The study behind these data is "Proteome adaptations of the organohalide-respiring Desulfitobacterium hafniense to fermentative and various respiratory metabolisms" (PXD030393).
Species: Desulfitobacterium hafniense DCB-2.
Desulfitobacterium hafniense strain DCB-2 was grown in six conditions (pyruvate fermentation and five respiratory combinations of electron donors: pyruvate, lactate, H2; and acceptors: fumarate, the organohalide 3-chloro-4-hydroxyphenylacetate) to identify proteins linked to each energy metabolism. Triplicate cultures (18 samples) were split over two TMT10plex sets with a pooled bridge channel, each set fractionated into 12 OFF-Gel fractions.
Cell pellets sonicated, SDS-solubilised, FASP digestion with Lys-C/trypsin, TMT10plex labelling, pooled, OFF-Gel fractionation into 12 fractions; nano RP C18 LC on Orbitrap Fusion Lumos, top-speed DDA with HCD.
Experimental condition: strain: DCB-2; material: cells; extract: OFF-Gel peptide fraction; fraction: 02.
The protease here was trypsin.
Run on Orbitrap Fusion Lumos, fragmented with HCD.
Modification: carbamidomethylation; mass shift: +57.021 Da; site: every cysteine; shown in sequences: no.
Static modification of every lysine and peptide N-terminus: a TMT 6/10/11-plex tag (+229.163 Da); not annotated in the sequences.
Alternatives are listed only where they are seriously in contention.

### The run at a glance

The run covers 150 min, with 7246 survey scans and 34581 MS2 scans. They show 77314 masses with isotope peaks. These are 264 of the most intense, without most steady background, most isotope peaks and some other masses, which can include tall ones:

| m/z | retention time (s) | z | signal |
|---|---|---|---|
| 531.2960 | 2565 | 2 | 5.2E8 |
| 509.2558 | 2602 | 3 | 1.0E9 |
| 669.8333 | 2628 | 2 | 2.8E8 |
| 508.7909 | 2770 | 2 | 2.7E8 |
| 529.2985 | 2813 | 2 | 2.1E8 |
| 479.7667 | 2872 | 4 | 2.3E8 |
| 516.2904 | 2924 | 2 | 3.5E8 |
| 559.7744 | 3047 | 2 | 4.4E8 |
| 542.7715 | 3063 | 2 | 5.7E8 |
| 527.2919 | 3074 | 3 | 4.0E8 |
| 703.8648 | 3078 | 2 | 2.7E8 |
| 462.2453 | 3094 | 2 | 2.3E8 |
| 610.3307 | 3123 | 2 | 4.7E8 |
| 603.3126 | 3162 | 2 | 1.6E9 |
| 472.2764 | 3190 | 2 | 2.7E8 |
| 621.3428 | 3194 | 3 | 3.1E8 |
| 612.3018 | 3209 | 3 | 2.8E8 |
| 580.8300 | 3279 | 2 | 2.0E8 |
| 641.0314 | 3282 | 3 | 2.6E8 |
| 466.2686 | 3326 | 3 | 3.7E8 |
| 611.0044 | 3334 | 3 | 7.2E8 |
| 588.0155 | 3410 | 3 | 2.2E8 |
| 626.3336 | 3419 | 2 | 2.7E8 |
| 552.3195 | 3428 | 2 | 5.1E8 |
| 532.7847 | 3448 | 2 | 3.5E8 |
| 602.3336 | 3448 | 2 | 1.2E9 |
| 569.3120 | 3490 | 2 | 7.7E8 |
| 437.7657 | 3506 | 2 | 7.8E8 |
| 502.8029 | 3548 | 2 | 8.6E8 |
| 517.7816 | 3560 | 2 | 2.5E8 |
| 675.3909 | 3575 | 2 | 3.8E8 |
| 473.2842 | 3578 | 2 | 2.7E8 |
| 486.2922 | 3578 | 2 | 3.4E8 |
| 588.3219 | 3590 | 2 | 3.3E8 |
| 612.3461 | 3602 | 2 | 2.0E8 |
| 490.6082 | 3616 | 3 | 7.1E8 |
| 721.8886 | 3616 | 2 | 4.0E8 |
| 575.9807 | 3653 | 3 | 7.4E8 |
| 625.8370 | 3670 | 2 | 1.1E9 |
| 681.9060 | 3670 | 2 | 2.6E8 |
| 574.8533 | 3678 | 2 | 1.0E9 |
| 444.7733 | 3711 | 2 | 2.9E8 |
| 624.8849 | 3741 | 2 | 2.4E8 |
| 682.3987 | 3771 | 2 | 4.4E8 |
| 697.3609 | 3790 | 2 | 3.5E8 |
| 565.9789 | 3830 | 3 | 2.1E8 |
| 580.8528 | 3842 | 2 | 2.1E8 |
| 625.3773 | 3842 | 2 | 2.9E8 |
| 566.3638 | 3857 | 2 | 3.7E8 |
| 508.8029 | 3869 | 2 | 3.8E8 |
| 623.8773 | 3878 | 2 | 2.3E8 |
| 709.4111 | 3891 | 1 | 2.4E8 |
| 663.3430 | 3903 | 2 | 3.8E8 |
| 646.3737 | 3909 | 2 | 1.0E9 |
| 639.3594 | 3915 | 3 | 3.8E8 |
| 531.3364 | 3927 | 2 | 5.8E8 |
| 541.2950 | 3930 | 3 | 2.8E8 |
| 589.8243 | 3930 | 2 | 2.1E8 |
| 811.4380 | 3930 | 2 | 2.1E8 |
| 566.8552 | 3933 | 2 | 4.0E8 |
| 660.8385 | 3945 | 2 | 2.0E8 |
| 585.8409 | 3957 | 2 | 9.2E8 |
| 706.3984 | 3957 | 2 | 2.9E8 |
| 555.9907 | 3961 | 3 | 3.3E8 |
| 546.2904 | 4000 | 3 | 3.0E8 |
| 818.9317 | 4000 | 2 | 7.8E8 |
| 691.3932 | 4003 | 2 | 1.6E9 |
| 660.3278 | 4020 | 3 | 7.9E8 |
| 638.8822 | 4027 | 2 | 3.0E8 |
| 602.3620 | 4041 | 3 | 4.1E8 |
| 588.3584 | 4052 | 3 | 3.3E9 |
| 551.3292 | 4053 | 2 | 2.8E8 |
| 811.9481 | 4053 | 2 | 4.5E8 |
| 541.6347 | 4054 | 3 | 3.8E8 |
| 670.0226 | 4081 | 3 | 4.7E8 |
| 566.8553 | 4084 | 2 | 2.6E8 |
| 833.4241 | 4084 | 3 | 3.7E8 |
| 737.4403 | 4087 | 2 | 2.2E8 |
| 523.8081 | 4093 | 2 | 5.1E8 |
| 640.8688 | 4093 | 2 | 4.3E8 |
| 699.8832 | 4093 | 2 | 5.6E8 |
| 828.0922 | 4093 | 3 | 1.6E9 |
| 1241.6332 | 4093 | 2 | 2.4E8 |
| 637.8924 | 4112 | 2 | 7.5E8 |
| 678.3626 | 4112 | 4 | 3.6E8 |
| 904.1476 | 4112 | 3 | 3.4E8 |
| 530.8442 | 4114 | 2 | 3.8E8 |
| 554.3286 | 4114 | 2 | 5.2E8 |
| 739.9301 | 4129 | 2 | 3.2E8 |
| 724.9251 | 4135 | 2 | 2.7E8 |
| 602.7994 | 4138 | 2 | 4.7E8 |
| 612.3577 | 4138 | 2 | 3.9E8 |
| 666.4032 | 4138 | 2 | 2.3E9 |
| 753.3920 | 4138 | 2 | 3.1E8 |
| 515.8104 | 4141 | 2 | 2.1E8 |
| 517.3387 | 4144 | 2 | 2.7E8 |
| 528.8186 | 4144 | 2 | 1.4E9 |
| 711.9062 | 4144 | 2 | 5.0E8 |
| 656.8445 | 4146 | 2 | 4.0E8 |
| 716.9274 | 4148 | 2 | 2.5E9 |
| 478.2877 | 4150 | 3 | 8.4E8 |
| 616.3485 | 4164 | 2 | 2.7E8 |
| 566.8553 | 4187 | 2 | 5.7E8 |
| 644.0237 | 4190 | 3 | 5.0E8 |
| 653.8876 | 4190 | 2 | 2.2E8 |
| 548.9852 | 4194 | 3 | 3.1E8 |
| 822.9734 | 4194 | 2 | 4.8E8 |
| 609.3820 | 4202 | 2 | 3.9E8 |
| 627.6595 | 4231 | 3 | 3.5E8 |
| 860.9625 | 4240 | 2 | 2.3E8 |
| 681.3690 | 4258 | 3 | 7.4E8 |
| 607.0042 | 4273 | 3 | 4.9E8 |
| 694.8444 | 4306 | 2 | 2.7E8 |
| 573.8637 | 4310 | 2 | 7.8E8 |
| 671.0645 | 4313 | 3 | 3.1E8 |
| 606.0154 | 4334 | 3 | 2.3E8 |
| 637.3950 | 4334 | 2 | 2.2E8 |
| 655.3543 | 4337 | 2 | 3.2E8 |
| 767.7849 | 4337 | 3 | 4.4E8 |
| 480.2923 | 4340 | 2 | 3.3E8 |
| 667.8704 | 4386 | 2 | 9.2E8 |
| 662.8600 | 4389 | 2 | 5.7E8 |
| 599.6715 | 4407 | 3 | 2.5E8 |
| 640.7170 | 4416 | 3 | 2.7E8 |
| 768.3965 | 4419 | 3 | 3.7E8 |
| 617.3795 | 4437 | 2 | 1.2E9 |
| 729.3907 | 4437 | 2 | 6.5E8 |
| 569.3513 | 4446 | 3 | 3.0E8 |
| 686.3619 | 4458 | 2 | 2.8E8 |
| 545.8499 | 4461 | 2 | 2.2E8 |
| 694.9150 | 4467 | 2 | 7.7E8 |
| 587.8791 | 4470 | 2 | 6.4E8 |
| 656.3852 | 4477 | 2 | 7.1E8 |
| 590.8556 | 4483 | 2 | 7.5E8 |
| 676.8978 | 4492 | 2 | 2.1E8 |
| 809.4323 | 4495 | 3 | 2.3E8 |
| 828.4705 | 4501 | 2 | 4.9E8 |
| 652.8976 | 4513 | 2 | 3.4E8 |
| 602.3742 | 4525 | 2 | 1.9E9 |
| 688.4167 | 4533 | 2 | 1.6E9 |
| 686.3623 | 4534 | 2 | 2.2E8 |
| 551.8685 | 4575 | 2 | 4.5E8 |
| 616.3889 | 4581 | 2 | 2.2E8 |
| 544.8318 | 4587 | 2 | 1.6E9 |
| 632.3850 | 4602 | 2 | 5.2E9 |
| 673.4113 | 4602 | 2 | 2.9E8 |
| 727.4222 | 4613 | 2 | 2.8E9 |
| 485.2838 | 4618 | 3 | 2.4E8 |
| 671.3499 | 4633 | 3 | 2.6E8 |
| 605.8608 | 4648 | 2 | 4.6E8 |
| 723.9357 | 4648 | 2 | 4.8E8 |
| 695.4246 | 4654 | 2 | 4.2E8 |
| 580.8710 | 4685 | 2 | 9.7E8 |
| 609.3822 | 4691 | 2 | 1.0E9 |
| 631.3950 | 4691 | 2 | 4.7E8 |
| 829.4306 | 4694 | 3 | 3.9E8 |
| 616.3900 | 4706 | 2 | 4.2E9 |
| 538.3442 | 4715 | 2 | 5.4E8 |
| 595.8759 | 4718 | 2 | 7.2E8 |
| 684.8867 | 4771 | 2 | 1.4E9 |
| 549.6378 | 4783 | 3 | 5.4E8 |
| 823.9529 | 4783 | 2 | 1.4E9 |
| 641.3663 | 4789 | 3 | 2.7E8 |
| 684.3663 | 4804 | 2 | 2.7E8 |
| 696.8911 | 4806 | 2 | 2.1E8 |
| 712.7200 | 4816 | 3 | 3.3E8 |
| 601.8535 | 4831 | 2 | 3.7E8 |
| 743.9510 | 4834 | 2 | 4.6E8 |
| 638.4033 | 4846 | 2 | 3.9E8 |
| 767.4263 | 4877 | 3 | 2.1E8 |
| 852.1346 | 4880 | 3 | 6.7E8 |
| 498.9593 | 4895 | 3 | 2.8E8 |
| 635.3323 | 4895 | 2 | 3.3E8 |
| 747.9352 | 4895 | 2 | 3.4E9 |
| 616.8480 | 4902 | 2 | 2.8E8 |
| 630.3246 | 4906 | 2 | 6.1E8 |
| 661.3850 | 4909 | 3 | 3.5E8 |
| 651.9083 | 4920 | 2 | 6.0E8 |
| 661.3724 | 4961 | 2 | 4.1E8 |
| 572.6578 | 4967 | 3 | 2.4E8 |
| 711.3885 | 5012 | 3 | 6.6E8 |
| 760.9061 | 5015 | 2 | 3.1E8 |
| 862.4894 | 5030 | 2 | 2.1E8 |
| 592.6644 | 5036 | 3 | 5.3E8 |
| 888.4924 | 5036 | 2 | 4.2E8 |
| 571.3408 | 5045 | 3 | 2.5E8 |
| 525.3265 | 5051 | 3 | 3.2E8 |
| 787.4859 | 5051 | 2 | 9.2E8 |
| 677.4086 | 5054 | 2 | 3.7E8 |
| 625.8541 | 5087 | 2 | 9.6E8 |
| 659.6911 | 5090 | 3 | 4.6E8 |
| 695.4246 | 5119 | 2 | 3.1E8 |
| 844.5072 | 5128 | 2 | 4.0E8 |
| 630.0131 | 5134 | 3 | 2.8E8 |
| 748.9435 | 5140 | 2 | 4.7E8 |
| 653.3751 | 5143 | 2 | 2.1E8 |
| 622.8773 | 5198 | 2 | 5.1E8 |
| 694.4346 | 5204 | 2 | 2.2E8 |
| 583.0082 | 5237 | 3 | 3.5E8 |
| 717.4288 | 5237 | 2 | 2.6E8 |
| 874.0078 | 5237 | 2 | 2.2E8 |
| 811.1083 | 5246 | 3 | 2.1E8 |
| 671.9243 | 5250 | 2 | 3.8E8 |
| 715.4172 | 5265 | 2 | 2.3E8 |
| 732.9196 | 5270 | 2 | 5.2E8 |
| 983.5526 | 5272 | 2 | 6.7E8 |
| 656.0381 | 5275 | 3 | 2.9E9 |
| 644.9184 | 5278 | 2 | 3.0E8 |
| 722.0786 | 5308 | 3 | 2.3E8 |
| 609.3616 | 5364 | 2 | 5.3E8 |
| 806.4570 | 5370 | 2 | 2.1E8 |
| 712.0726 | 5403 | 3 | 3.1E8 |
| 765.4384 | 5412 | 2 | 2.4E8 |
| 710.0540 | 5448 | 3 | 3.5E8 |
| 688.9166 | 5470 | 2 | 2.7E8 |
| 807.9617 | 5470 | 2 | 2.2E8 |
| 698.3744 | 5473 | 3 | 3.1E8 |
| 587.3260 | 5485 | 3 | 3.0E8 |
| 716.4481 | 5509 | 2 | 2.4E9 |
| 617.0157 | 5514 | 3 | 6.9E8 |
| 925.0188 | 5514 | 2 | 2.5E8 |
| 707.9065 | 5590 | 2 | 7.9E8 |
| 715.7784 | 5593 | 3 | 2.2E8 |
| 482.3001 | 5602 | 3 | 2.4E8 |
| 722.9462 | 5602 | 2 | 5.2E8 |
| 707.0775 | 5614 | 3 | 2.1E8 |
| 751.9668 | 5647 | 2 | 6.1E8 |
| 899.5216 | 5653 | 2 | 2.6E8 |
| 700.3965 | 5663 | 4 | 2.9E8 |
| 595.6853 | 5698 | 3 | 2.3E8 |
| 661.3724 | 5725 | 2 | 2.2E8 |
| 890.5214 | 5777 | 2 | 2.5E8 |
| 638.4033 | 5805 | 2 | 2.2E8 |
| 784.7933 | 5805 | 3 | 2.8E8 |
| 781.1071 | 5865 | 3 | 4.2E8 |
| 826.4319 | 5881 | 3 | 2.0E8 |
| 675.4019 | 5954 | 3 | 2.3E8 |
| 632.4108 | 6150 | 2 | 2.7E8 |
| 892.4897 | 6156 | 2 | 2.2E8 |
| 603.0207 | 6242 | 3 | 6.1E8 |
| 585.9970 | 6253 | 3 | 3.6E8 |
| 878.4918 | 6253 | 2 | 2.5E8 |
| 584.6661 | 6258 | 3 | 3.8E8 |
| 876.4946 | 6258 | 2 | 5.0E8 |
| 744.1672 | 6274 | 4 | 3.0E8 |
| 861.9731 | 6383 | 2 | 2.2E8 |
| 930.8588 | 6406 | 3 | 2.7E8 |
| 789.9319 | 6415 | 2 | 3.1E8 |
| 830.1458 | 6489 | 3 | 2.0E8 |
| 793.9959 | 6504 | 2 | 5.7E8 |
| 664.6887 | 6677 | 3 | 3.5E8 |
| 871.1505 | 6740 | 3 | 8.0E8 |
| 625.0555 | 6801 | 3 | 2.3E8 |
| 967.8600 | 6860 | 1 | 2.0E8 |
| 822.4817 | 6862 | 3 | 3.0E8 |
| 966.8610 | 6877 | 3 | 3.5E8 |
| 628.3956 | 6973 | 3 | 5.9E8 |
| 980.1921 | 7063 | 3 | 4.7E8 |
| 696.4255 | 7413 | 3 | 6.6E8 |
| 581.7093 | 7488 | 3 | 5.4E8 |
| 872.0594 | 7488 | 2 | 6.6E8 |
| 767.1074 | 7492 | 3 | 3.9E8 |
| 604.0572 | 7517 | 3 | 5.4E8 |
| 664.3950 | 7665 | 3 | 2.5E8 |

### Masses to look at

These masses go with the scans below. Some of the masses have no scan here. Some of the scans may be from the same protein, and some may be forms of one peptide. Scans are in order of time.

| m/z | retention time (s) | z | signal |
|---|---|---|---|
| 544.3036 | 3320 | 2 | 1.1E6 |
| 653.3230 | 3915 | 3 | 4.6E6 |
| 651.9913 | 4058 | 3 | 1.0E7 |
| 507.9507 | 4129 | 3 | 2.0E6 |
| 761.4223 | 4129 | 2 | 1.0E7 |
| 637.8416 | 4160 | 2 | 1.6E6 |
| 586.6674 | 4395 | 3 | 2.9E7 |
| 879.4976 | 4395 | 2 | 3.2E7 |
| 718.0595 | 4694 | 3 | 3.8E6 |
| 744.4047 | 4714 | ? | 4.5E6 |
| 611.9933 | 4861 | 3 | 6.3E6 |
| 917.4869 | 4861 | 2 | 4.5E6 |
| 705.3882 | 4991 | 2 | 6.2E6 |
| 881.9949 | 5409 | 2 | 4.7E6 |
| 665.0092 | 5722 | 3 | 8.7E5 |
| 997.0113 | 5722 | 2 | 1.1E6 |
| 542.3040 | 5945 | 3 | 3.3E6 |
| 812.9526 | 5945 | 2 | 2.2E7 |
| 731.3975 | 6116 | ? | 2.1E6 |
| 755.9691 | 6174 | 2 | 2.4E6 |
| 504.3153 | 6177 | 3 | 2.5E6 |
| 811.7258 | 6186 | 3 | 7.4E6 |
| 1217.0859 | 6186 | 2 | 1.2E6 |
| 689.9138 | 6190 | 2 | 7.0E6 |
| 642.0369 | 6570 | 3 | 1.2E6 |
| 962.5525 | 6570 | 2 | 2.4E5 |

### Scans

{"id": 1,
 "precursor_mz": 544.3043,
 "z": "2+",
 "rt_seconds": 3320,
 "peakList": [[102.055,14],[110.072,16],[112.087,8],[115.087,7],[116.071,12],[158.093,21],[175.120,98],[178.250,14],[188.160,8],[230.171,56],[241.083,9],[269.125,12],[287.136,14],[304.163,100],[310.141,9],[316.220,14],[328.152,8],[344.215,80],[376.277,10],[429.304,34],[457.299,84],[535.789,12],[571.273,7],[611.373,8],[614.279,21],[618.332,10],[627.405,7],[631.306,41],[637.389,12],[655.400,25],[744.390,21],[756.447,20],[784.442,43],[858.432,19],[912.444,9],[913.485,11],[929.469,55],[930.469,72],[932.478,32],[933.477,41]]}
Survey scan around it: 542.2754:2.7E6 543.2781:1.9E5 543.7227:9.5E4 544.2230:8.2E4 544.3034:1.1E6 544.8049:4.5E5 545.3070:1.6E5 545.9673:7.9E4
Peak assignments:
  175.120 y1 +R
  304.163 y2 +E
  631.306 y5 +PTE
  744.390 y6 +L
  344.215 b1 +N
  457.299 b2 +L
  655.400 b4 +PT
  784.442 b5 +E
  913.485 b6 +E
  158.093 y1-NH3
  287.136 y2-NH3
  614.279 y5-NH3
  637.389 b4-H2O
  316.220 a1
  429.304 a2
  627.405 a4
  756.447 a5
  535.789 prec-NH3 2+
  310.141 int. PTE-H2O
  328.152 int. PTE
  102.055 imm(E)
  112.087 imm(R-NH3)
  230.171 intact tag
Top hit: NLPTEER
Confidence in the match: secure, 98%

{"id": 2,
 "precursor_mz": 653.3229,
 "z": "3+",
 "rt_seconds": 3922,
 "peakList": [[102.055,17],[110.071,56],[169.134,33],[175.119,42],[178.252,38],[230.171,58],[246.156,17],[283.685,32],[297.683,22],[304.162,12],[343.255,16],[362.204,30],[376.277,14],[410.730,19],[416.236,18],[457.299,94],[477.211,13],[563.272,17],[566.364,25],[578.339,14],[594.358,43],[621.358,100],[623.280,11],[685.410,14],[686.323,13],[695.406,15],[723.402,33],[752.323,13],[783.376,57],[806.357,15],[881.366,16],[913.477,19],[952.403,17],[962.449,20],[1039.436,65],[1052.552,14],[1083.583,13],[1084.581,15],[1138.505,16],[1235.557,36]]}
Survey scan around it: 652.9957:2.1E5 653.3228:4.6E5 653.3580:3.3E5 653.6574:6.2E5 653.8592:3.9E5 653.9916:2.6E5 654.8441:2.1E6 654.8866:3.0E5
Peak assignments:
  175.119 y1 +R
  304.162 y2 +E
  623.280 y4 +EW[+3.9949]
  752.323 y5 +E
  881.366 y6 +E
  952.403 y7 +A
  1039.436 y8 +S
  1138.505 y9 +V
  1235.557 y10 +P
  343.255 b1 +I
  457.299 b2 +N
  594.358 b3 +H
  297.683 b3 2+
  723.402 b4 +E
  362.204 b4 2+
  410.730 b5 2+ +P
  477.211 y3-NH3
  566.364 a3
  695.406 a4
  102.055 imm(E)
  110.071 imm(H)
  230.171 intact tag
Top hit: INHEPVSAEEEW[+3.9949]ER
Confidence in the match: probable, 90%

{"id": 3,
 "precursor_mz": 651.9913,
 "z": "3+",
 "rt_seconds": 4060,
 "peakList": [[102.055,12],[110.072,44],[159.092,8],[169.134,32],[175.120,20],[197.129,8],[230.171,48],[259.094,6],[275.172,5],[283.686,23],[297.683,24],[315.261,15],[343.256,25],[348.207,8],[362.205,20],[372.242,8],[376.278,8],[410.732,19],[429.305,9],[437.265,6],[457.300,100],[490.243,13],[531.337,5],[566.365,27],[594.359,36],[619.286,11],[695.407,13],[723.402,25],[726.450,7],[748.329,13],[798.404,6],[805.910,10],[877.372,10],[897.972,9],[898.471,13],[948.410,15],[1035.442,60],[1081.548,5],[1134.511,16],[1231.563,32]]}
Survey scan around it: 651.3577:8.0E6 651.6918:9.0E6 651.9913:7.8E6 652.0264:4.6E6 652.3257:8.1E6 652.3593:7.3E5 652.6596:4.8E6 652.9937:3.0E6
Against scan 2, this peptide measures about 3.99 Da lighter. Shared peaks include scan 2's b1, b2, b3, b3 2+, b4, b4 2+, b5 2+ and y1. Moved by the same mass: that scan's y4 to 619.286, y5 to 748.329, y6 to 877.372, y7 to 948.410, y8 to 1035.442.
Peak assignments:
  175.120 y1 +R
  490.243 y3 +WE
  619.286 y4 +E
  748.329 y5 +E
  877.372 y6 +E
  948.410 y7 +A
  1035.442 y8 +S
  1134.511 y9 +V
  1231.563 y10 +P
  343.256 b1 +I
  457.300 b2 +N
  594.359 b3 +H
  297.683 b3 2+
  723.402 b4 +E
  362.205 b4 2+
  410.732 b5 2+ +P
  315.261 a1
  429.305 a2
  566.365 a3
  695.407 a4
  169.134 int. PV-CO
  197.129 int. PV
  259.094 int. EE
  102.055 imm(E)
  110.072 imm(H)
  159.092 imm(W)
  230.171 intact tag
Top hit: INHEPVSAEEEWER
Confidence in the match: secure, 99%

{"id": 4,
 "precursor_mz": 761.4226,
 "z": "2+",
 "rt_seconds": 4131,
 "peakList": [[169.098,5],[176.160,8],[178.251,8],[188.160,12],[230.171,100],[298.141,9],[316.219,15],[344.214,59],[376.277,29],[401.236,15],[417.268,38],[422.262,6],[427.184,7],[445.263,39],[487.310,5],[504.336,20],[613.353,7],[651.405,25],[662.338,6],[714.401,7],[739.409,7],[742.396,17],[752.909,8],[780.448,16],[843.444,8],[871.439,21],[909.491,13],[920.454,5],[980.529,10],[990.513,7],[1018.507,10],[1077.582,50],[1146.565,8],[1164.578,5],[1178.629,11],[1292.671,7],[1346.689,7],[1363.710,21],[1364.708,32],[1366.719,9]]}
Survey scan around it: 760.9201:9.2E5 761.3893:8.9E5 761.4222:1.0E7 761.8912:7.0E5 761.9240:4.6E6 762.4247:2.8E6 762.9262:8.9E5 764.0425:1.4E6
Peak assignments:
  376.277 y1 +K
  504.336 y2 +Q
  651.405 y3 +F
  780.448 y4 +E
  909.491 y5 +E
  980.529 y6 +A
  1077.582 y7 +P
  1178.629 y8 +T
  344.214 b1 +N
  445.263 b2 +T
  613.353 b4 +PA
  742.396 b5 +E
  871.439 b6 +E
  1018.507 b7 +F
  1146.565 b8 +Q
  487.310 y2-NH3
  316.219 a1
  417.268 a2
  714.401 a5
  843.444 a6
  990.513 a7
  752.909 prec-NH3 2+
  169.098 int. PA
  298.141 int. PAE
  427.184 int. PAEE
  230.171 intact tag
Top hit: NTPAEEFQK
Confidence in the match: secure, 99%

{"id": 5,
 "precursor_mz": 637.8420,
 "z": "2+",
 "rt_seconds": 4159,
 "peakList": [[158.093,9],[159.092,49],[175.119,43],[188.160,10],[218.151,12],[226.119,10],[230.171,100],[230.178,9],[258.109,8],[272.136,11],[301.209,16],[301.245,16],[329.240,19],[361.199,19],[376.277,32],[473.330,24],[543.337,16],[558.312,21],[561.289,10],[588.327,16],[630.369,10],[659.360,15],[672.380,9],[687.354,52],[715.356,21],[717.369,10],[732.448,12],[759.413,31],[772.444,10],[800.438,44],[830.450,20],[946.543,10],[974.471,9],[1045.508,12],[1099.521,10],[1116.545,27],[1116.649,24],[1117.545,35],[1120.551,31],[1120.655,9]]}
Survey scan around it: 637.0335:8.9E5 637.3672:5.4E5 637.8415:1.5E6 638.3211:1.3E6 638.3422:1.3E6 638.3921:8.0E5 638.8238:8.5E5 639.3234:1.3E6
Peak assignments:
  175.119 y1 +R
  588.327 y4 +LWN
  717.369 y5 +E
  974.471 y7 +QE
  301.209 b1 +A
  558.312 b3 +QE
  687.354 b4 +E
  800.438 b5 +L
  158.093 y1-NH3
  272.136 y2-NH3
  659.360 a4
  772.444 a5
  159.092 imm(W)
  230.171 intact tag
Top hit: AQEELWNR
Confidence in the match: secure, 99%

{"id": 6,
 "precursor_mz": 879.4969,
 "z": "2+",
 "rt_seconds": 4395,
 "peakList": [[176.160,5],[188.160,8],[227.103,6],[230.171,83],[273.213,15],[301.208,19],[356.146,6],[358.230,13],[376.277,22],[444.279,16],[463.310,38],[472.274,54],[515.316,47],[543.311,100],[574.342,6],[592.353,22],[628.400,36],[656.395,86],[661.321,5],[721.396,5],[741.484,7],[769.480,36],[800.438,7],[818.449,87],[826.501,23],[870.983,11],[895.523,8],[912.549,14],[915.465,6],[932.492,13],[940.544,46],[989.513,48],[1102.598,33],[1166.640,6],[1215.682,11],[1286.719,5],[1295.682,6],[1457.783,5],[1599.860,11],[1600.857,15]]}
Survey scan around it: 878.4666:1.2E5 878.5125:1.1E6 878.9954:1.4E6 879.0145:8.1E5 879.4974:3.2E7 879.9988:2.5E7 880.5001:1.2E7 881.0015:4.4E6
Peak assignments:
  376.277 y1 +K
  463.310 y2 +S
  592.353 y3 +E
  721.396 y4 +E
  818.449 y5 +P
  932.492 y6 +N
  989.513 y7 +G
  1102.598 y8 +I
  1215.682 y9 +I
  1286.719 y10 +A
  1457.783 y12 +GN
  301.208 b1 +A
  358.230 b2 +G
  472.274 b3 +N
  543.311 b4 +A
  656.395 b5 +I
  769.480 b6 +I
  826.501 b7 +G
  940.544 b8 +N
  1166.640 b10 +PE
  1295.682 b11 +E
  574.342 y3-H2O
  800.438 y5-H2O
  915.465 y6-NH3
  273.213 a1
  444.279 a3
  515.316 a4
  628.400 a5
  741.484 a6
  912.549 a8
  870.983 prec-NH3 2+
  227.103 int. PE
  356.146 int. PEE
  230.171 intact tag
Top hit: AGNAIIGNPEESK
Confidence in the match: secure, 99%

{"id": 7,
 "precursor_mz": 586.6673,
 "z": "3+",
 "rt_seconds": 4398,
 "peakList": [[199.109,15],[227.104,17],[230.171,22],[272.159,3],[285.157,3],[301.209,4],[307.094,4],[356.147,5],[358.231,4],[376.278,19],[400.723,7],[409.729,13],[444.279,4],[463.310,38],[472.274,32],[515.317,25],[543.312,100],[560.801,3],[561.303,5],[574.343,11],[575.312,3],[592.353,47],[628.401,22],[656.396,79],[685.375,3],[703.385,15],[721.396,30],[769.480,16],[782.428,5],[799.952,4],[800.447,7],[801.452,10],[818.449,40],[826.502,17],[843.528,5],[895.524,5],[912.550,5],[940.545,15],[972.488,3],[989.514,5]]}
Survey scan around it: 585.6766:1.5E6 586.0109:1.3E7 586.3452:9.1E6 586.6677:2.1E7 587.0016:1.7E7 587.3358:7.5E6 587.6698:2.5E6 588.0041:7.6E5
The same neutral mass as scan 6, in a different charge state and at about the same time. Shared peaks include that scan's b7, b8, y1, y2, y3, y4, y5 and y7.
Peak assignments:
  376.278 y1 +K
  463.310 y2 +S
  592.353 y3 +E
  721.396 y4 +E
  818.449 y5 +P
  409.729 y5 2+
  989.514 y7 +GN
  301.209 b1 +A
  358.231 b2 +G
  472.274 b3 +N
  543.312 b4 +A
  656.396 b5 +I
  769.480 b6 +I
  826.502 b7 +G
  940.545 b8 +N
  574.343 y3-H2O
  703.385 y4-H2O
  800.447 y5-H2O
  400.723 y5-H2O 2+
  972.488 y7-NH3
  444.279 a3
  515.317 a4
  628.401 a5
  912.550 a8
  199.109 int. PE-CO
  227.104 int. PE
  285.157 int. IGN
  356.147 int. PEE
  230.171 intact tag
Top hit: AGNAIIGNPEESK
Confidence in the match: secure, 99%

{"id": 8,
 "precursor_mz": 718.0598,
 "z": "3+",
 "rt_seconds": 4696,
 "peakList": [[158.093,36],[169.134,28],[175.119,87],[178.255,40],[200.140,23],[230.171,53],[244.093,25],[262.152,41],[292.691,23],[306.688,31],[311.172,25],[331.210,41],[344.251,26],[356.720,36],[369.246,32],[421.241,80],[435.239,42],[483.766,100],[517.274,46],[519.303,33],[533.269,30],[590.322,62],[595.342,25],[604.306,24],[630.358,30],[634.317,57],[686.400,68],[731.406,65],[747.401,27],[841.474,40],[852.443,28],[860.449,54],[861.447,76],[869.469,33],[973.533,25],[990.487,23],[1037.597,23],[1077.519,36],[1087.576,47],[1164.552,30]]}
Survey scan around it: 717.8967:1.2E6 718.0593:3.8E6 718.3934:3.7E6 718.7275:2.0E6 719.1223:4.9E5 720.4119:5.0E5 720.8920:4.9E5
Peak assignments:
  175.119 y1 +R
  331.210 y3 +GV
  517.274 y5 +GE
  630.358 y6 +I
  731.406 y7 +T
  860.449 y8 +E
  973.533 y9 +L
  1087.576 y10 +N
  306.688 b3 2+ +RPE
  869.469 b5 +QE
  435.239 b5 2+
  483.766 b6 2+ +P
  590.322 b8 2+ +VN
  158.093 y1-NH3
  595.342 b3-NH3
  852.443 b5-NH3
  841.474 a5
  244.093 int. GEG
  311.172 int. PVN
  230.171 intact tag
Top hit: RPEQEPVNLETIGEGVR
Confidence in the match: secure, 99%

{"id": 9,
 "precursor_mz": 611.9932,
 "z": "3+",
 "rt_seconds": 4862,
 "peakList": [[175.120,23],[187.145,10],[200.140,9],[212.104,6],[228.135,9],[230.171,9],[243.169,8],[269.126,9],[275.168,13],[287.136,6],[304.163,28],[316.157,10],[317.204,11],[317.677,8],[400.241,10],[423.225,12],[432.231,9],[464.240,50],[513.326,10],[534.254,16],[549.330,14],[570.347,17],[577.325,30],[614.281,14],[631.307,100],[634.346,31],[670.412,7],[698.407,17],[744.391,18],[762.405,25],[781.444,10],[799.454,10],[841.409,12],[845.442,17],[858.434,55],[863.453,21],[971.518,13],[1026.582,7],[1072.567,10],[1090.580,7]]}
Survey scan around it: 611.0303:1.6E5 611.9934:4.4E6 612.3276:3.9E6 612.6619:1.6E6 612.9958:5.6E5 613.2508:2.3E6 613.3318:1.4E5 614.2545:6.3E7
Compared with scan 1, the neutral mass is about 746.36 Da heavier. Shared peaks include that scan's y1, y2, y5 and y6. Shifted by that mass: that scan's b1 to 1090.580 (b8 here).
Peak assignments:
  175.120 y1 +R
  304.163 y2 +E
  534.254 y4 +TE
  631.307 y5 +P
  316.157 y5 2+
  744.391 y6 +L
  858.434 y7 +N
  971.518 y8 +L
  1072.567 y9 +T
  317.204 b1 +S
  464.240 b2 +M[+15.9949]
  577.325 b3 +I
  634.346 b4 +G
  762.405 b5 +Q
  863.453 b6 +T
  1090.580 b8 +LN
  287.136 y2-NH3
  614.281 y5-NH3
  841.409 y7-NH3
  400.241 b2-CH4SO
  513.326 b3-CH4SO
  570.347 b4-CH4SO
  698.407 b5-CH4SO
  799.454 b6-CH4SO
  845.442 b6-H2O
  1026.582 b8-CH4SO
  549.330 a3
  200.140 int. LN-CO
  228.135 int. LN
  230.171 intact tag
Top hit: SM[+15.9949]IGQTLNLPTEER
Confidence in the match: secure, 99%

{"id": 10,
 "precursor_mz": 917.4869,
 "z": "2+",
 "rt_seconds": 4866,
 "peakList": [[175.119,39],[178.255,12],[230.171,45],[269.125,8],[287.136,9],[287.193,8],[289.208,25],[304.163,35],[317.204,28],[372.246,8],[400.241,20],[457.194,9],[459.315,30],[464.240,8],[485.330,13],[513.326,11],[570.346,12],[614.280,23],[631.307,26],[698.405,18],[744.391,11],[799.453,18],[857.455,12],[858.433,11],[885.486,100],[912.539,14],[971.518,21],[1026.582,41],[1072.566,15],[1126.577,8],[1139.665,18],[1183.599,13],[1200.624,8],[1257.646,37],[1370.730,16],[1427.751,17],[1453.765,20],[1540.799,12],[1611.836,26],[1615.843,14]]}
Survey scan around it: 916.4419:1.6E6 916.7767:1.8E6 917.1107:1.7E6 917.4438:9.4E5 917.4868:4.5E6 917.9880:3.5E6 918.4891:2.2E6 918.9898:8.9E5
Same neutral mass as scan 9, in a different charge state and at about the same time. Recurring here: scan 9's b2, y1, y2, y5, y6, y7, y8 and y9.
Peak assignments:
  175.119 y1 +R
  304.163 y2 +E
  631.307 y5 +PTE
  744.391 y6 +L
  858.433 y7 +N
  971.518 y8 +L
  1072.566 y9 +T
  1200.624 y10 +Q
  1257.646 y11 +G
  1370.730 y12 +I
  317.204 b1 +S
  464.240 b2 +M[+15.9949]
  287.136 y2-NH3
  614.280 y5-NH3
  1183.599 y10-NH3
  1453.765 y13-CH4SO
  400.241 b2-CH4SO
  513.326 b3-CH4SO
  570.346 b4-CH4SO
  698.405 b5-CH4SO
  799.453 b6-CH4SO
  912.539 b7-CH4SO
  1026.582 b8-CH4SO
  1139.665 b9-CH4SO
  289.208 a1
  885.486 prec-CH4SO 2+
  457.194 int. PTEE
  230.171 intact tag
Top hit: SM[+15.9949]IGQTLNLPTEER
Confidence in the match: secure, 99%

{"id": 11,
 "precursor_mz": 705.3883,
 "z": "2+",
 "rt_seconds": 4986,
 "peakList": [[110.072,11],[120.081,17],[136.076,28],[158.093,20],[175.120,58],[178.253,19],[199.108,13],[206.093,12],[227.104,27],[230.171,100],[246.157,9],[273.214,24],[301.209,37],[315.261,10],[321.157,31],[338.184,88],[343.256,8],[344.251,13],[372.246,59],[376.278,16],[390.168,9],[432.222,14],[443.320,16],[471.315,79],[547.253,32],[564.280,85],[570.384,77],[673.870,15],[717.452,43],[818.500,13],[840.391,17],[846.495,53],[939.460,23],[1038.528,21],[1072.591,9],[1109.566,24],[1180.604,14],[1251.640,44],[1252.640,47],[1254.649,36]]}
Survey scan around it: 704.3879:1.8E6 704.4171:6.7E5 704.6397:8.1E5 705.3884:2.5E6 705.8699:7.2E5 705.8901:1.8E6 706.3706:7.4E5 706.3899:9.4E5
Peak assignments:
  175.120 y1 +R
  338.184 y2 +Y
  564.280 y4 +PE
  840.391 y6 +FE
  939.460 y7 +V
  1038.528 y8 +V
  1109.566 y9 +A
  301.209 b1 +A
  372.246 b2 +A
  471.315 b3 +V
  570.384 b4 +V
  717.452 b5 +F
  846.495 b6 +E
  1072.591 b8 +PE
  158.093 y1-NH3
  321.157 y2-NH3
  547.253 y4-NH3
  273.214 a1
  344.251 a2
  443.320 a3
  818.500 a6
  199.108 int. EP-CO
  227.104 int. EP
  390.168 int. PEY
  120.081 imm(F)
  136.076 imm(Y)
  230.171 intact tag
Top hit: AAVVFEPEYR
Confidence in the match: secure, 99%

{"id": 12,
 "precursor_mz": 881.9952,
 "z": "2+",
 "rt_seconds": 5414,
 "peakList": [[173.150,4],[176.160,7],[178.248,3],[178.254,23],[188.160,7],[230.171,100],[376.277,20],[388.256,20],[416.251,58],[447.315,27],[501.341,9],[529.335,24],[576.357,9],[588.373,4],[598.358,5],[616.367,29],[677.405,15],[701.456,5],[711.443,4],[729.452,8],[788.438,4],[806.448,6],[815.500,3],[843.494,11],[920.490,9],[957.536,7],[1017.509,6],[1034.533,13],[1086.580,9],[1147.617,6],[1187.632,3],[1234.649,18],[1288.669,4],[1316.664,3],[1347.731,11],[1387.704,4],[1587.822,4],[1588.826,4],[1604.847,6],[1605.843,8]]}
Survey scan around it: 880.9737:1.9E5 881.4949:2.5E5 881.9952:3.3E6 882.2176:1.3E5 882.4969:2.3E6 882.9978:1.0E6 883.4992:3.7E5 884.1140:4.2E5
Peak assignments:
  376.277 y1 +K
  447.315 y2 +A
  576.357 y3 +E
  677.405 y4 +T
  806.448 y5 +E
  920.490 y6 +N
  1034.533 y7 +N
  1147.617 y8 +L
  1234.649 y9 +S
  1347.731 y10 +I
  416.251 b1 +W
  529.335 b2 +I
  616.367 b3 +S
  729.452 b4 +L
  843.494 b5 +N
  957.536 b6 +N
  1086.580 b7 +E
  1187.632 b8 +T
  1316.664 b9 +E
  1387.704 b10 +A
  788.438 y5-H2O
  1017.509 y7-NH3
  598.358 b3-H2O
  711.443 b4-H2O
  388.256 a1
  501.341 a2
  588.373 a3
  701.456 a4
  815.500 a5
  1288.669 a9
  230.171 intact tag
Top hit: WISLNNETEAK
Confidence in the match: secure, 99%

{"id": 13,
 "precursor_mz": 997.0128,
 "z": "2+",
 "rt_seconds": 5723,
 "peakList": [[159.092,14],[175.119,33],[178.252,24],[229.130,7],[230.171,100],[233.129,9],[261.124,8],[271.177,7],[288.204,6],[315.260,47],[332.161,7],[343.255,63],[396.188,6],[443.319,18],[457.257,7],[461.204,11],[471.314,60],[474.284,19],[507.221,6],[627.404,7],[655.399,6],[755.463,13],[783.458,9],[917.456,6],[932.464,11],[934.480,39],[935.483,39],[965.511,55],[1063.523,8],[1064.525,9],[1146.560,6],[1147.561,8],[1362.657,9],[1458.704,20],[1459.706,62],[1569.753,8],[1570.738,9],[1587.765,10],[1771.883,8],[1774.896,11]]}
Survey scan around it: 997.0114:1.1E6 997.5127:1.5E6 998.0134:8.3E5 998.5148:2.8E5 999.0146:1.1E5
Peak assignments:
  175.119 y1 +R
  288.204 y2 +L
  474.284 y3 +W
  934.480 y7
  1063.523 y8 +E
  343.255 b1 +I
  471.314 b2 +Q
  655.399 b4 +PS
  783.458 b5 +Q
  271.177 y2-NH3
  457.257 y3-NH3
  917.456 y7-NH3
  1146.560 y9-CH4SO
  1458.704 y12-CH4SO
  315.260 a1
  443.319 a2
  627.404 a4
  755.463 a5
  233.129 int. PY-CO
  261.124 int. PY
  332.161 int. PYA
  461.204 int. EPYA
  159.092 imm(W)
  230.171 intact tag
  935.483 y7 isotope
  1064.525 y8 isotope
  1147.561 y9-CH4SO isotope
Top hit: IQPSQM[+15.9949]EPYAEWLR
Confidence in the match: secure, 99%

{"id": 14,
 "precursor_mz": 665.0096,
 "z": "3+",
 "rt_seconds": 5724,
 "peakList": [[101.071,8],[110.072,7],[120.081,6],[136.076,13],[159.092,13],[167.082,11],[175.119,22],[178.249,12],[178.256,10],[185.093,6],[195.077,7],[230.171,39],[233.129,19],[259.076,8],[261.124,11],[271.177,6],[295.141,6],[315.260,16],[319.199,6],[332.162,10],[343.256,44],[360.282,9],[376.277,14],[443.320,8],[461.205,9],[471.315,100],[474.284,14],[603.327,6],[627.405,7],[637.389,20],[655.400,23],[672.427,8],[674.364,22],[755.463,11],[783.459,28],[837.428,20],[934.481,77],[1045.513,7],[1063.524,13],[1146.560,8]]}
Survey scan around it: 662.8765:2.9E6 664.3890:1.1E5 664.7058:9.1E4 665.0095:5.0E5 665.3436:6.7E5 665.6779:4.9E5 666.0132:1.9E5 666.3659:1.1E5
Same neutral mass as scan 13, in a different charge state and at about the same time. Shared peaks include scan 13's b1, b2, b4, b5, y1, y3, y7 and y8.
Peak assignments:
  175.119 y1 +R
  474.284 y3 +WL
  603.327 y4 +E
  674.364 y5 +A
  837.428 y6 +Y
  934.481 y7 +P
  1063.524 y8 +E
  343.256 b1 +I
  471.315 b2 +Q
  655.400 b4 +PS
  783.459 b5 +Q
  271.177 y2-NH3
  1045.513 y8-H2O
  1146.560 y9-CH4SO
  637.389 b4-H2O
  315.260 a1
  443.320 a2
  627.405 a4
  755.463 a5
  167.082 int. PS-H2O
  185.093 int. PS
  233.129 int. PY-CO
  261.124 int. PY
  332.162 int. PYA
  461.205 int. EPYA
  101.071 imm(Q)
  136.076 imm(Y)
  159.092 imm(W)
  230.171 intact tag
Top hit: IQPSQM[+15.9949]EPYAEWLR
Confidence in the match: secure, 99%

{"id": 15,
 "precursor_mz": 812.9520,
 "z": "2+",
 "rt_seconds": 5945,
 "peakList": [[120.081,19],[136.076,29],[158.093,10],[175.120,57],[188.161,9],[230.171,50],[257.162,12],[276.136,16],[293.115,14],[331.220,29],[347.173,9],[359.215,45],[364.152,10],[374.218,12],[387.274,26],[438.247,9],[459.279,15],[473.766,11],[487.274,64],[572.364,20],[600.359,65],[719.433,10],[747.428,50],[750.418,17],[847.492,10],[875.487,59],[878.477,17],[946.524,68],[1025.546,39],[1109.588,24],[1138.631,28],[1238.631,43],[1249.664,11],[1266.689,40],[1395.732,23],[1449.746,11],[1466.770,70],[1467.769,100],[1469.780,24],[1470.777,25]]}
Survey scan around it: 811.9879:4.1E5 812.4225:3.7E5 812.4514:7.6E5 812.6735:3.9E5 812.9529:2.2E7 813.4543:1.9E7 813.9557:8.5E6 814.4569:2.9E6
Peak assignments:
  175.120 y1 +R
  387.274 y3 +IV
  750.418 y6 +AYE
  878.477 y7 +Q
  1025.546 y8 +F
  1138.631 y9 +L
  1266.689 y10 +Q
  359.215 b1 +E
  487.274 b2 +Q
  600.359 b3 +L
  747.428 b4 +F
  875.487 b5 +Q
  946.524 b6 +A
  1109.588 b7 +Y
  1238.631 b8 +E
  158.093 y1-NH3
  257.162 y2-NH3
  1249.664 y10-NH3
  331.220 a1
  459.279 a2
  572.364 a3
  719.433 a4
  847.492 a5
  276.136 int. FQ
  293.115 int. YE
  347.173 int. FQA
  364.152 int. AYE
  120.081 imm(F)
  136.076 imm(Y)
  230.171 intact tag
Top hit: EQLFQAYEIVR
Confidence in the match: secure, 99%

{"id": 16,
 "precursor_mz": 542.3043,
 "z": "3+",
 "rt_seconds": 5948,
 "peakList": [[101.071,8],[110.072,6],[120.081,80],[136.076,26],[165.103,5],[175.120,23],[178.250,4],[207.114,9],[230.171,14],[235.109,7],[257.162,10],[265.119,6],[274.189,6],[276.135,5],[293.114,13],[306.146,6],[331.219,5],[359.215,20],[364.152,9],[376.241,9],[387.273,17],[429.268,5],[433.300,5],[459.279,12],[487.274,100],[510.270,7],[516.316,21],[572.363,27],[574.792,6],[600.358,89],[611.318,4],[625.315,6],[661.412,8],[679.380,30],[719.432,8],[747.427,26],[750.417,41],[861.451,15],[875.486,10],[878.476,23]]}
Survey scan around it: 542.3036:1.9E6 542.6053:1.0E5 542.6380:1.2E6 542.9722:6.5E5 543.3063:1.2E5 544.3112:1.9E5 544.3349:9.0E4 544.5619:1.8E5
Same neutral mass as scan 15, in a different charge state and at about the same time. The peaks in common include that scan's b2, b3, b4, b5, y1, y3, y6 and y7.
Peak assignments:
  175.120 y1 +R
  274.189 y2 +V
  387.273 y3 +I
  516.316 y4 +E
  679.380 y5 +Y
  750.417 y6 +A
  878.476 y7 +Q
  359.215 b1 +E
  487.274 b2 +Q
  600.358 b3 +L
  747.427 b4 +F
  875.486 b5 +Q
  257.162 y2-NH3
  861.451 y7-NH3
  331.219 a1
  459.279 a2
  572.363 a3
  719.432 a4
  207.114 int. AY-CO
  235.109 int. AY
  265.119 int. YE-CO
  276.135 int. FQ
  293.114 int. YE
  364.152 int. AYE
  101.071 imm(Q)
  120.081 imm(F)
  136.076 imm(Y)
  230.171 intact tag
Top hit: EQLFQAYEIVR
Confidence in the match: secure, 99%

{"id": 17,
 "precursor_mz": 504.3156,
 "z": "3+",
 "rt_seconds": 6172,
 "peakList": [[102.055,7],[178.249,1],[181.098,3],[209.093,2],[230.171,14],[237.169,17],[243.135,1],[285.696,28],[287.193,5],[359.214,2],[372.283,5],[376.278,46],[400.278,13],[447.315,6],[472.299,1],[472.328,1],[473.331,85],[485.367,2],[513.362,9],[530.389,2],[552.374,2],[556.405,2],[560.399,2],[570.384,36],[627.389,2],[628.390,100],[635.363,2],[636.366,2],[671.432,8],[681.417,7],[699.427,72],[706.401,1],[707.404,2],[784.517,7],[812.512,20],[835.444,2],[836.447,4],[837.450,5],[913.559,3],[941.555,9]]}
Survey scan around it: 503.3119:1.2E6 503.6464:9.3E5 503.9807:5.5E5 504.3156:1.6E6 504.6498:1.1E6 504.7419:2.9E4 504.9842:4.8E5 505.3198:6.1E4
Peak assignments:
  376.278 y1 +K
  473.331 y2 +P
  237.169 y2 2+
  570.384 y3 +P
  285.696 y3 2+
  287.193 b1 +G
  400.278 b2 +L
  513.362 b3 +L
  628.390 b4 +D
  699.427 b5 +A
  812.512 b6 +L
  941.555 b7 +E
  552.374 y3-H2O
  681.417 b5-H2O
  372.283 a2
  485.367 a3
  671.432 a5
  784.517 a6
  913.559 a7
  243.135 int. LE
  102.055 imm(E)
  230.171 intact tag
Top hit: GLLDALEPPK
Confidence in the match: secure, 99%

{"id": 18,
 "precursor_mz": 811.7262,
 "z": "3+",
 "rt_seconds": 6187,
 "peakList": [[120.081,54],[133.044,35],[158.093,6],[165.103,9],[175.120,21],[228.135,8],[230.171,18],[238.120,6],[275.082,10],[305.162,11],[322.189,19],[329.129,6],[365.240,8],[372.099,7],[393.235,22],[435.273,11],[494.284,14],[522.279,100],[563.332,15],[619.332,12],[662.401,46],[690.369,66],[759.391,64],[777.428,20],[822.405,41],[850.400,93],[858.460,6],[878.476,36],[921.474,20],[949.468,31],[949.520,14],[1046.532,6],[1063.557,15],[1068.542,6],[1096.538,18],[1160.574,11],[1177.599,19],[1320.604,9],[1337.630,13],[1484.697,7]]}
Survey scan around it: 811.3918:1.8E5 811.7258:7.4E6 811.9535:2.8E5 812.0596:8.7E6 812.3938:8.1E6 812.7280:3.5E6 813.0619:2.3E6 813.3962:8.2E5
Peak assignments:
  175.120 y1 +R
  322.189 y2 +F
  435.273 y3 +I
  563.332 y4 +Q
  662.401 y5 +V
  777.428 y6 +D
  878.476 y7 +T
  949.520 y8 +A
  1063.557 y9 +N
  1177.599 y10 +N
  1337.630 y11 +C
  1484.697 y12 +F
  393.235 b1 +Y
  522.279 b2 +E
  619.332 b3 +P
  690.369 b4 +A
  850.400 b5 +C
  949.468 b6 +V
  1096.538 b7 +F
  158.093 y1-NH3
  305.162 y2-NH3
  1046.532 y9-NH3
  1160.574 y10-NH3
  1320.604 y11-NH3
  365.240 a1
  494.284 a2
  822.405 a5
  921.474 a6
  1068.542 a7
  228.135 int. VQ
  275.082 int. CN
  329.129 int. PAC
  120.081 imm(F)
  133.044 imm(C(cam))
  230.171 intact tag
Top hit: YEPACVFCNNATDVQIFR
Confidence in the match: secure, 99%

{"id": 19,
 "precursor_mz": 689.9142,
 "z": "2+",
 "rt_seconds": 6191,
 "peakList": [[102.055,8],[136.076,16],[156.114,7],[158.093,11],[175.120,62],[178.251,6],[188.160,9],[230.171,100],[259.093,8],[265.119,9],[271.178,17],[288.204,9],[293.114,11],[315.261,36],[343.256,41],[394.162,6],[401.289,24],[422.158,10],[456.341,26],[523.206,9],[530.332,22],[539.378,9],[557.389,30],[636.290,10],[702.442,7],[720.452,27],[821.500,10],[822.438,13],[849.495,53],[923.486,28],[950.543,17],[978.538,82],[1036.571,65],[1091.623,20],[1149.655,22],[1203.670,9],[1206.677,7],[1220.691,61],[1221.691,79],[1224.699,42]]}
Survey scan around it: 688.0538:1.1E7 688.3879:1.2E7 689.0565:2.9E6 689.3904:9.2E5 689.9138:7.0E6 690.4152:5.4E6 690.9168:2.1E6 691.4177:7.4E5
Peak assignments:
  175.120 y1 +R
  288.204 y2 +L
  401.289 y3 +I
  530.332 y4 +E
  822.438 y6 +YE
  923.486 y7 +T
  1036.571 y8 +L
  343.256 b1 +I
  456.341 b2 +L
  557.389 b3 +T
  720.452 b4 +Y
  849.495 b5 +E
  978.538 b6 +E
  1091.623 b7 +I
  158.093 y1-NH3
  271.178 y2-NH3
  539.378 b3-H2O
  702.442 b4-H2O
  315.261 a1
  821.500 a5
  950.543 a6
  259.093 int. EE
  265.119 int. TY
  293.114 int. YE
  394.162 int. TYE
  422.158 int. YEE
  523.206 int. TYEE
  102.055 imm(E)
  136.076 imm(Y)
  230.171 intact tag
Top hit: ILTYEEILR
Confidence in the match: secure, 99%

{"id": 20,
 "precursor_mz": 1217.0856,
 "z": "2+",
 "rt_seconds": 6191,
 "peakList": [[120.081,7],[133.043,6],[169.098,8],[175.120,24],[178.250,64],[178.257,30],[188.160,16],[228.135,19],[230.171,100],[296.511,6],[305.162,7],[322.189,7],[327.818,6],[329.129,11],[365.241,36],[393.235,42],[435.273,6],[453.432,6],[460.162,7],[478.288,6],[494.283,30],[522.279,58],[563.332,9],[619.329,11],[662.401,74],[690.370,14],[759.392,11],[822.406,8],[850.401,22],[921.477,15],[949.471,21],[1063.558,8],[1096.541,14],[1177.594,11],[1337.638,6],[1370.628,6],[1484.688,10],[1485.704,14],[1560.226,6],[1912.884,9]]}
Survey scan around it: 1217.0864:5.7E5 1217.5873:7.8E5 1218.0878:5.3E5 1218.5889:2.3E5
Same neutral mass as scan 18, at another charge and at about the same time. The peaks in common include that scan's y2, y3, y4, y5, y9, y10, y11 and y12.
Peak assignments:
  175.120 y1 +R
  322.189 y2 +F
  435.273 y3 +I
  563.332 y4 +Q
  662.401 y5 +V
  1063.558 y9
  1177.594 y10 +N
  1337.638 y11 +C
  1484.688 y12 +F
  393.235 b1 +Y
  522.279 b2 +E
  619.329 b3 +P
  690.370 b4 +A
  850.401 b5 +C
  949.471 b6 +V
  1096.541 b7 +F
  305.162 y2-NH3
  365.241 a1
  494.283 a2
  822.406 a5
  921.477 a6
  169.098 int. PA
  228.135 int. VQ
  329.129 int. PAC
  460.162 int. CNNA
  120.081 imm(F)
  133.043 imm(C(cam))
  230.171 intact tag
  1485.704 y12 isotope
Top hit: YEPACVFCNNATDVQIFR
Confidence in the match: secure, 99%

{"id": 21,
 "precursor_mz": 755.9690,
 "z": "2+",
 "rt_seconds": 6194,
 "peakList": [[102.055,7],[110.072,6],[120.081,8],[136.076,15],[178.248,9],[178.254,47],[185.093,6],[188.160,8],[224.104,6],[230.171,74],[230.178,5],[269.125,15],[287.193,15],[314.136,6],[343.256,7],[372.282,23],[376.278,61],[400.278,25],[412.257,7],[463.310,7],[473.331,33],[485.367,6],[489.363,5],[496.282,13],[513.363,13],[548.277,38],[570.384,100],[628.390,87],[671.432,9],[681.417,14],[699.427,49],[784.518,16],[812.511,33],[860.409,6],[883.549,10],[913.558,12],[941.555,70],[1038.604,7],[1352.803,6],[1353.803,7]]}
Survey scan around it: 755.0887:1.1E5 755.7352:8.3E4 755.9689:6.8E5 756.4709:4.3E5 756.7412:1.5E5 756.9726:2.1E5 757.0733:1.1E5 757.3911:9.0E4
The same neutral mass as scan 17, at another charge and at about the same time. The peaks in common include scan 17's b3, b4, b5, b6, b7, y1, y2 and y3.
Peak assignments:
  376.278 y1 +K
  473.331 y2 +P
  570.384 y3 +P
  883.549 y6 +ALE
  287.193 b1 +G
  400.278 b2 +L
  513.363 b3 +L
  628.390 b4 +D
  699.427 b5 +A
  812.511 b6 +L
  941.555 b7 +E
  1038.604 b8 +P
  681.417 b5-H2O
  372.282 a2
  485.367 a3
  671.432 a5
  784.518 a6
  913.558 a7
  102.055 imm(E)
  230.171 intact tag
Top hit: GLLDALEPPK
Confidence in the match: secure, 99%

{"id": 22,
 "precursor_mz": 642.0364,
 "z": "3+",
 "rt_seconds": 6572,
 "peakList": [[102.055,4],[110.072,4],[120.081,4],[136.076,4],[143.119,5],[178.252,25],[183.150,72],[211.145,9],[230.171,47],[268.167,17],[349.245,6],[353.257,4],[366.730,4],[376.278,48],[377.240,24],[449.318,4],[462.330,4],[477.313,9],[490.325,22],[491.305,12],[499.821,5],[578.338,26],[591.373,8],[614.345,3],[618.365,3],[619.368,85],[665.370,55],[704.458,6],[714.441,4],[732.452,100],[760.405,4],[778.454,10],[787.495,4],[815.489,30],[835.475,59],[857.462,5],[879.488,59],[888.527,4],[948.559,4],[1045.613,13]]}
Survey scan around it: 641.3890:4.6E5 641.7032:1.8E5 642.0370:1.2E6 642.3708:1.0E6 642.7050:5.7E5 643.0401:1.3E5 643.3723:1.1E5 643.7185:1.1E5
Peak assignments:
  376.278 y1 +K
  491.305 y2 +D
  578.338 y3 +S
  665.370 y4 +S
  778.454 y5 +I
  835.475 y6 +G
  948.559 y7 +I
  1045.613 y8 +P
  377.240 b1 +F
  490.325 b2 +I
  619.368 b3 +E
  732.452 b4 +L
  879.488 b5 +M[+15.9949]
  714.441 b4-H2O
  815.489 b5-CH4SO
  349.245 a1
  462.330 a2
  591.373 a3
  704.458 a4
  183.150 int. PI-CO
  211.145 int. PI
  268.167 int. PIG
  102.055 imm(E)
  120.081 imm(F)
  230.171 intact tag
Top hit: FIELM[+15.9949]PIGISSDK
Confidence in the match: secure, 99%

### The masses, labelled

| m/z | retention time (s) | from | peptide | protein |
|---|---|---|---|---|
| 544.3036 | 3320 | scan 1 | NLPTEER | Dihydropteroate synthase (B8FZD6) |
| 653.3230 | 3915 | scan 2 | INHEPVSAEEEW[+3.9949]ER | Dihydropteroate synthase (B8FZD6) |
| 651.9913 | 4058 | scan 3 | INHEPVSAEEEWER | Dihydropteroate synthase (B8FZD6) |
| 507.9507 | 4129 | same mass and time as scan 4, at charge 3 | NTPAEEFQK | lysA |
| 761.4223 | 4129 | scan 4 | NTPAEEFQK | lysA |
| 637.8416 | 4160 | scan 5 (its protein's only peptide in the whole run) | AQEELWNR | succinate dehydrogenase (B8FW22) (rests on one peptide) |
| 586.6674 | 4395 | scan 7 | AGNAIIGNPEESK | lysA |
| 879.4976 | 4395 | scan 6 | AGNAIIGNPEESK | lysA |
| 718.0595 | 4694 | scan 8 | RPEQEPVNLETIGEGVR | lysA |
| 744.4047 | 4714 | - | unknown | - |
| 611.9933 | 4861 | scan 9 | SM[+15.9949]IGQTLNLPTEER | Dihydropteroate synthase (B8FZD6) |
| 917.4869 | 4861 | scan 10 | SM[+15.9949]IGQTLNLPTEER | Dihydropteroate synthase (B8FZD6) |
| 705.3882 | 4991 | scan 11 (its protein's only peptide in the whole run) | AAVVFEPEYR | TsaA-like domain-containing protein (B8FSQ9) (rests on one peptide) |
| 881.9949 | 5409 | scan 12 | WISLNNETEAK | Dihydropteroate synthase (B8FZD6) |
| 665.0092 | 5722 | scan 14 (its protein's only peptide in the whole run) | IQPSQM[+15.9949]EPYAEWLR | Extracellular solute-binding protein family 1 (B8FVE4) (rests on one peptide) |
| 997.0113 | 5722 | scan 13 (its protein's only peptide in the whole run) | IQPSQM[+15.9949]EPYAEWLR | Extracellular solute-binding protein family 1 (B8FVE4) (rests on one peptide) |
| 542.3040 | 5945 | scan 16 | EQLFQAYEIVR | lysA |
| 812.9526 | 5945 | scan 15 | EQLFQAYEIVR | lysA |
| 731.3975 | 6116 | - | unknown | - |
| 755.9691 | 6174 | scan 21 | GLLDALEPPK | Dihydropteroate synthase (B8FZD6) |
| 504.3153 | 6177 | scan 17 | GLLDALEPPK | Dihydropteroate synthase (B8FZD6) |
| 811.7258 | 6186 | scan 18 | YEPACVFCNNATDVQIFR | Transcriptional regulator, AbrB family (B8FY29) |
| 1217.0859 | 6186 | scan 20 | YEPACVFCNNATDVQIFR | Transcriptional regulator, AbrB family (B8FY29) |
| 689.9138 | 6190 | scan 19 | ILTYEEILR | moaA |
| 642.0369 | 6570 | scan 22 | FIELM[+15.9949]PIGISSDK | moaA |
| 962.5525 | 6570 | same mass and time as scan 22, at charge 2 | FIELM[+15.9949]PIGISSDK | moaA |

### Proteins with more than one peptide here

- Scans 1, 2, 3, 9, 10, 12, 17 and 21: 5 peptides of Dihydropteroate synthase (Dhaf_0151, B8FZD6). These scans cover residues 8-18, 115-124, 190-203 and 345-358 of its 407 residues.
- Scans 4, 6, 7, 8, 15 and 16: 4 peptides of Diaminopimelate decarboxylase (lysA, B8G0D4). These scans cover residues 101-109, 149-161, 167-177 and 236-252 of its 416 residues.
- Scans 19 and 22: 2 peptides of GTP 3',8-cyclase (moaA, B8FNT1). These scans cover residues 41-49 and 185-197 of its 323 residues.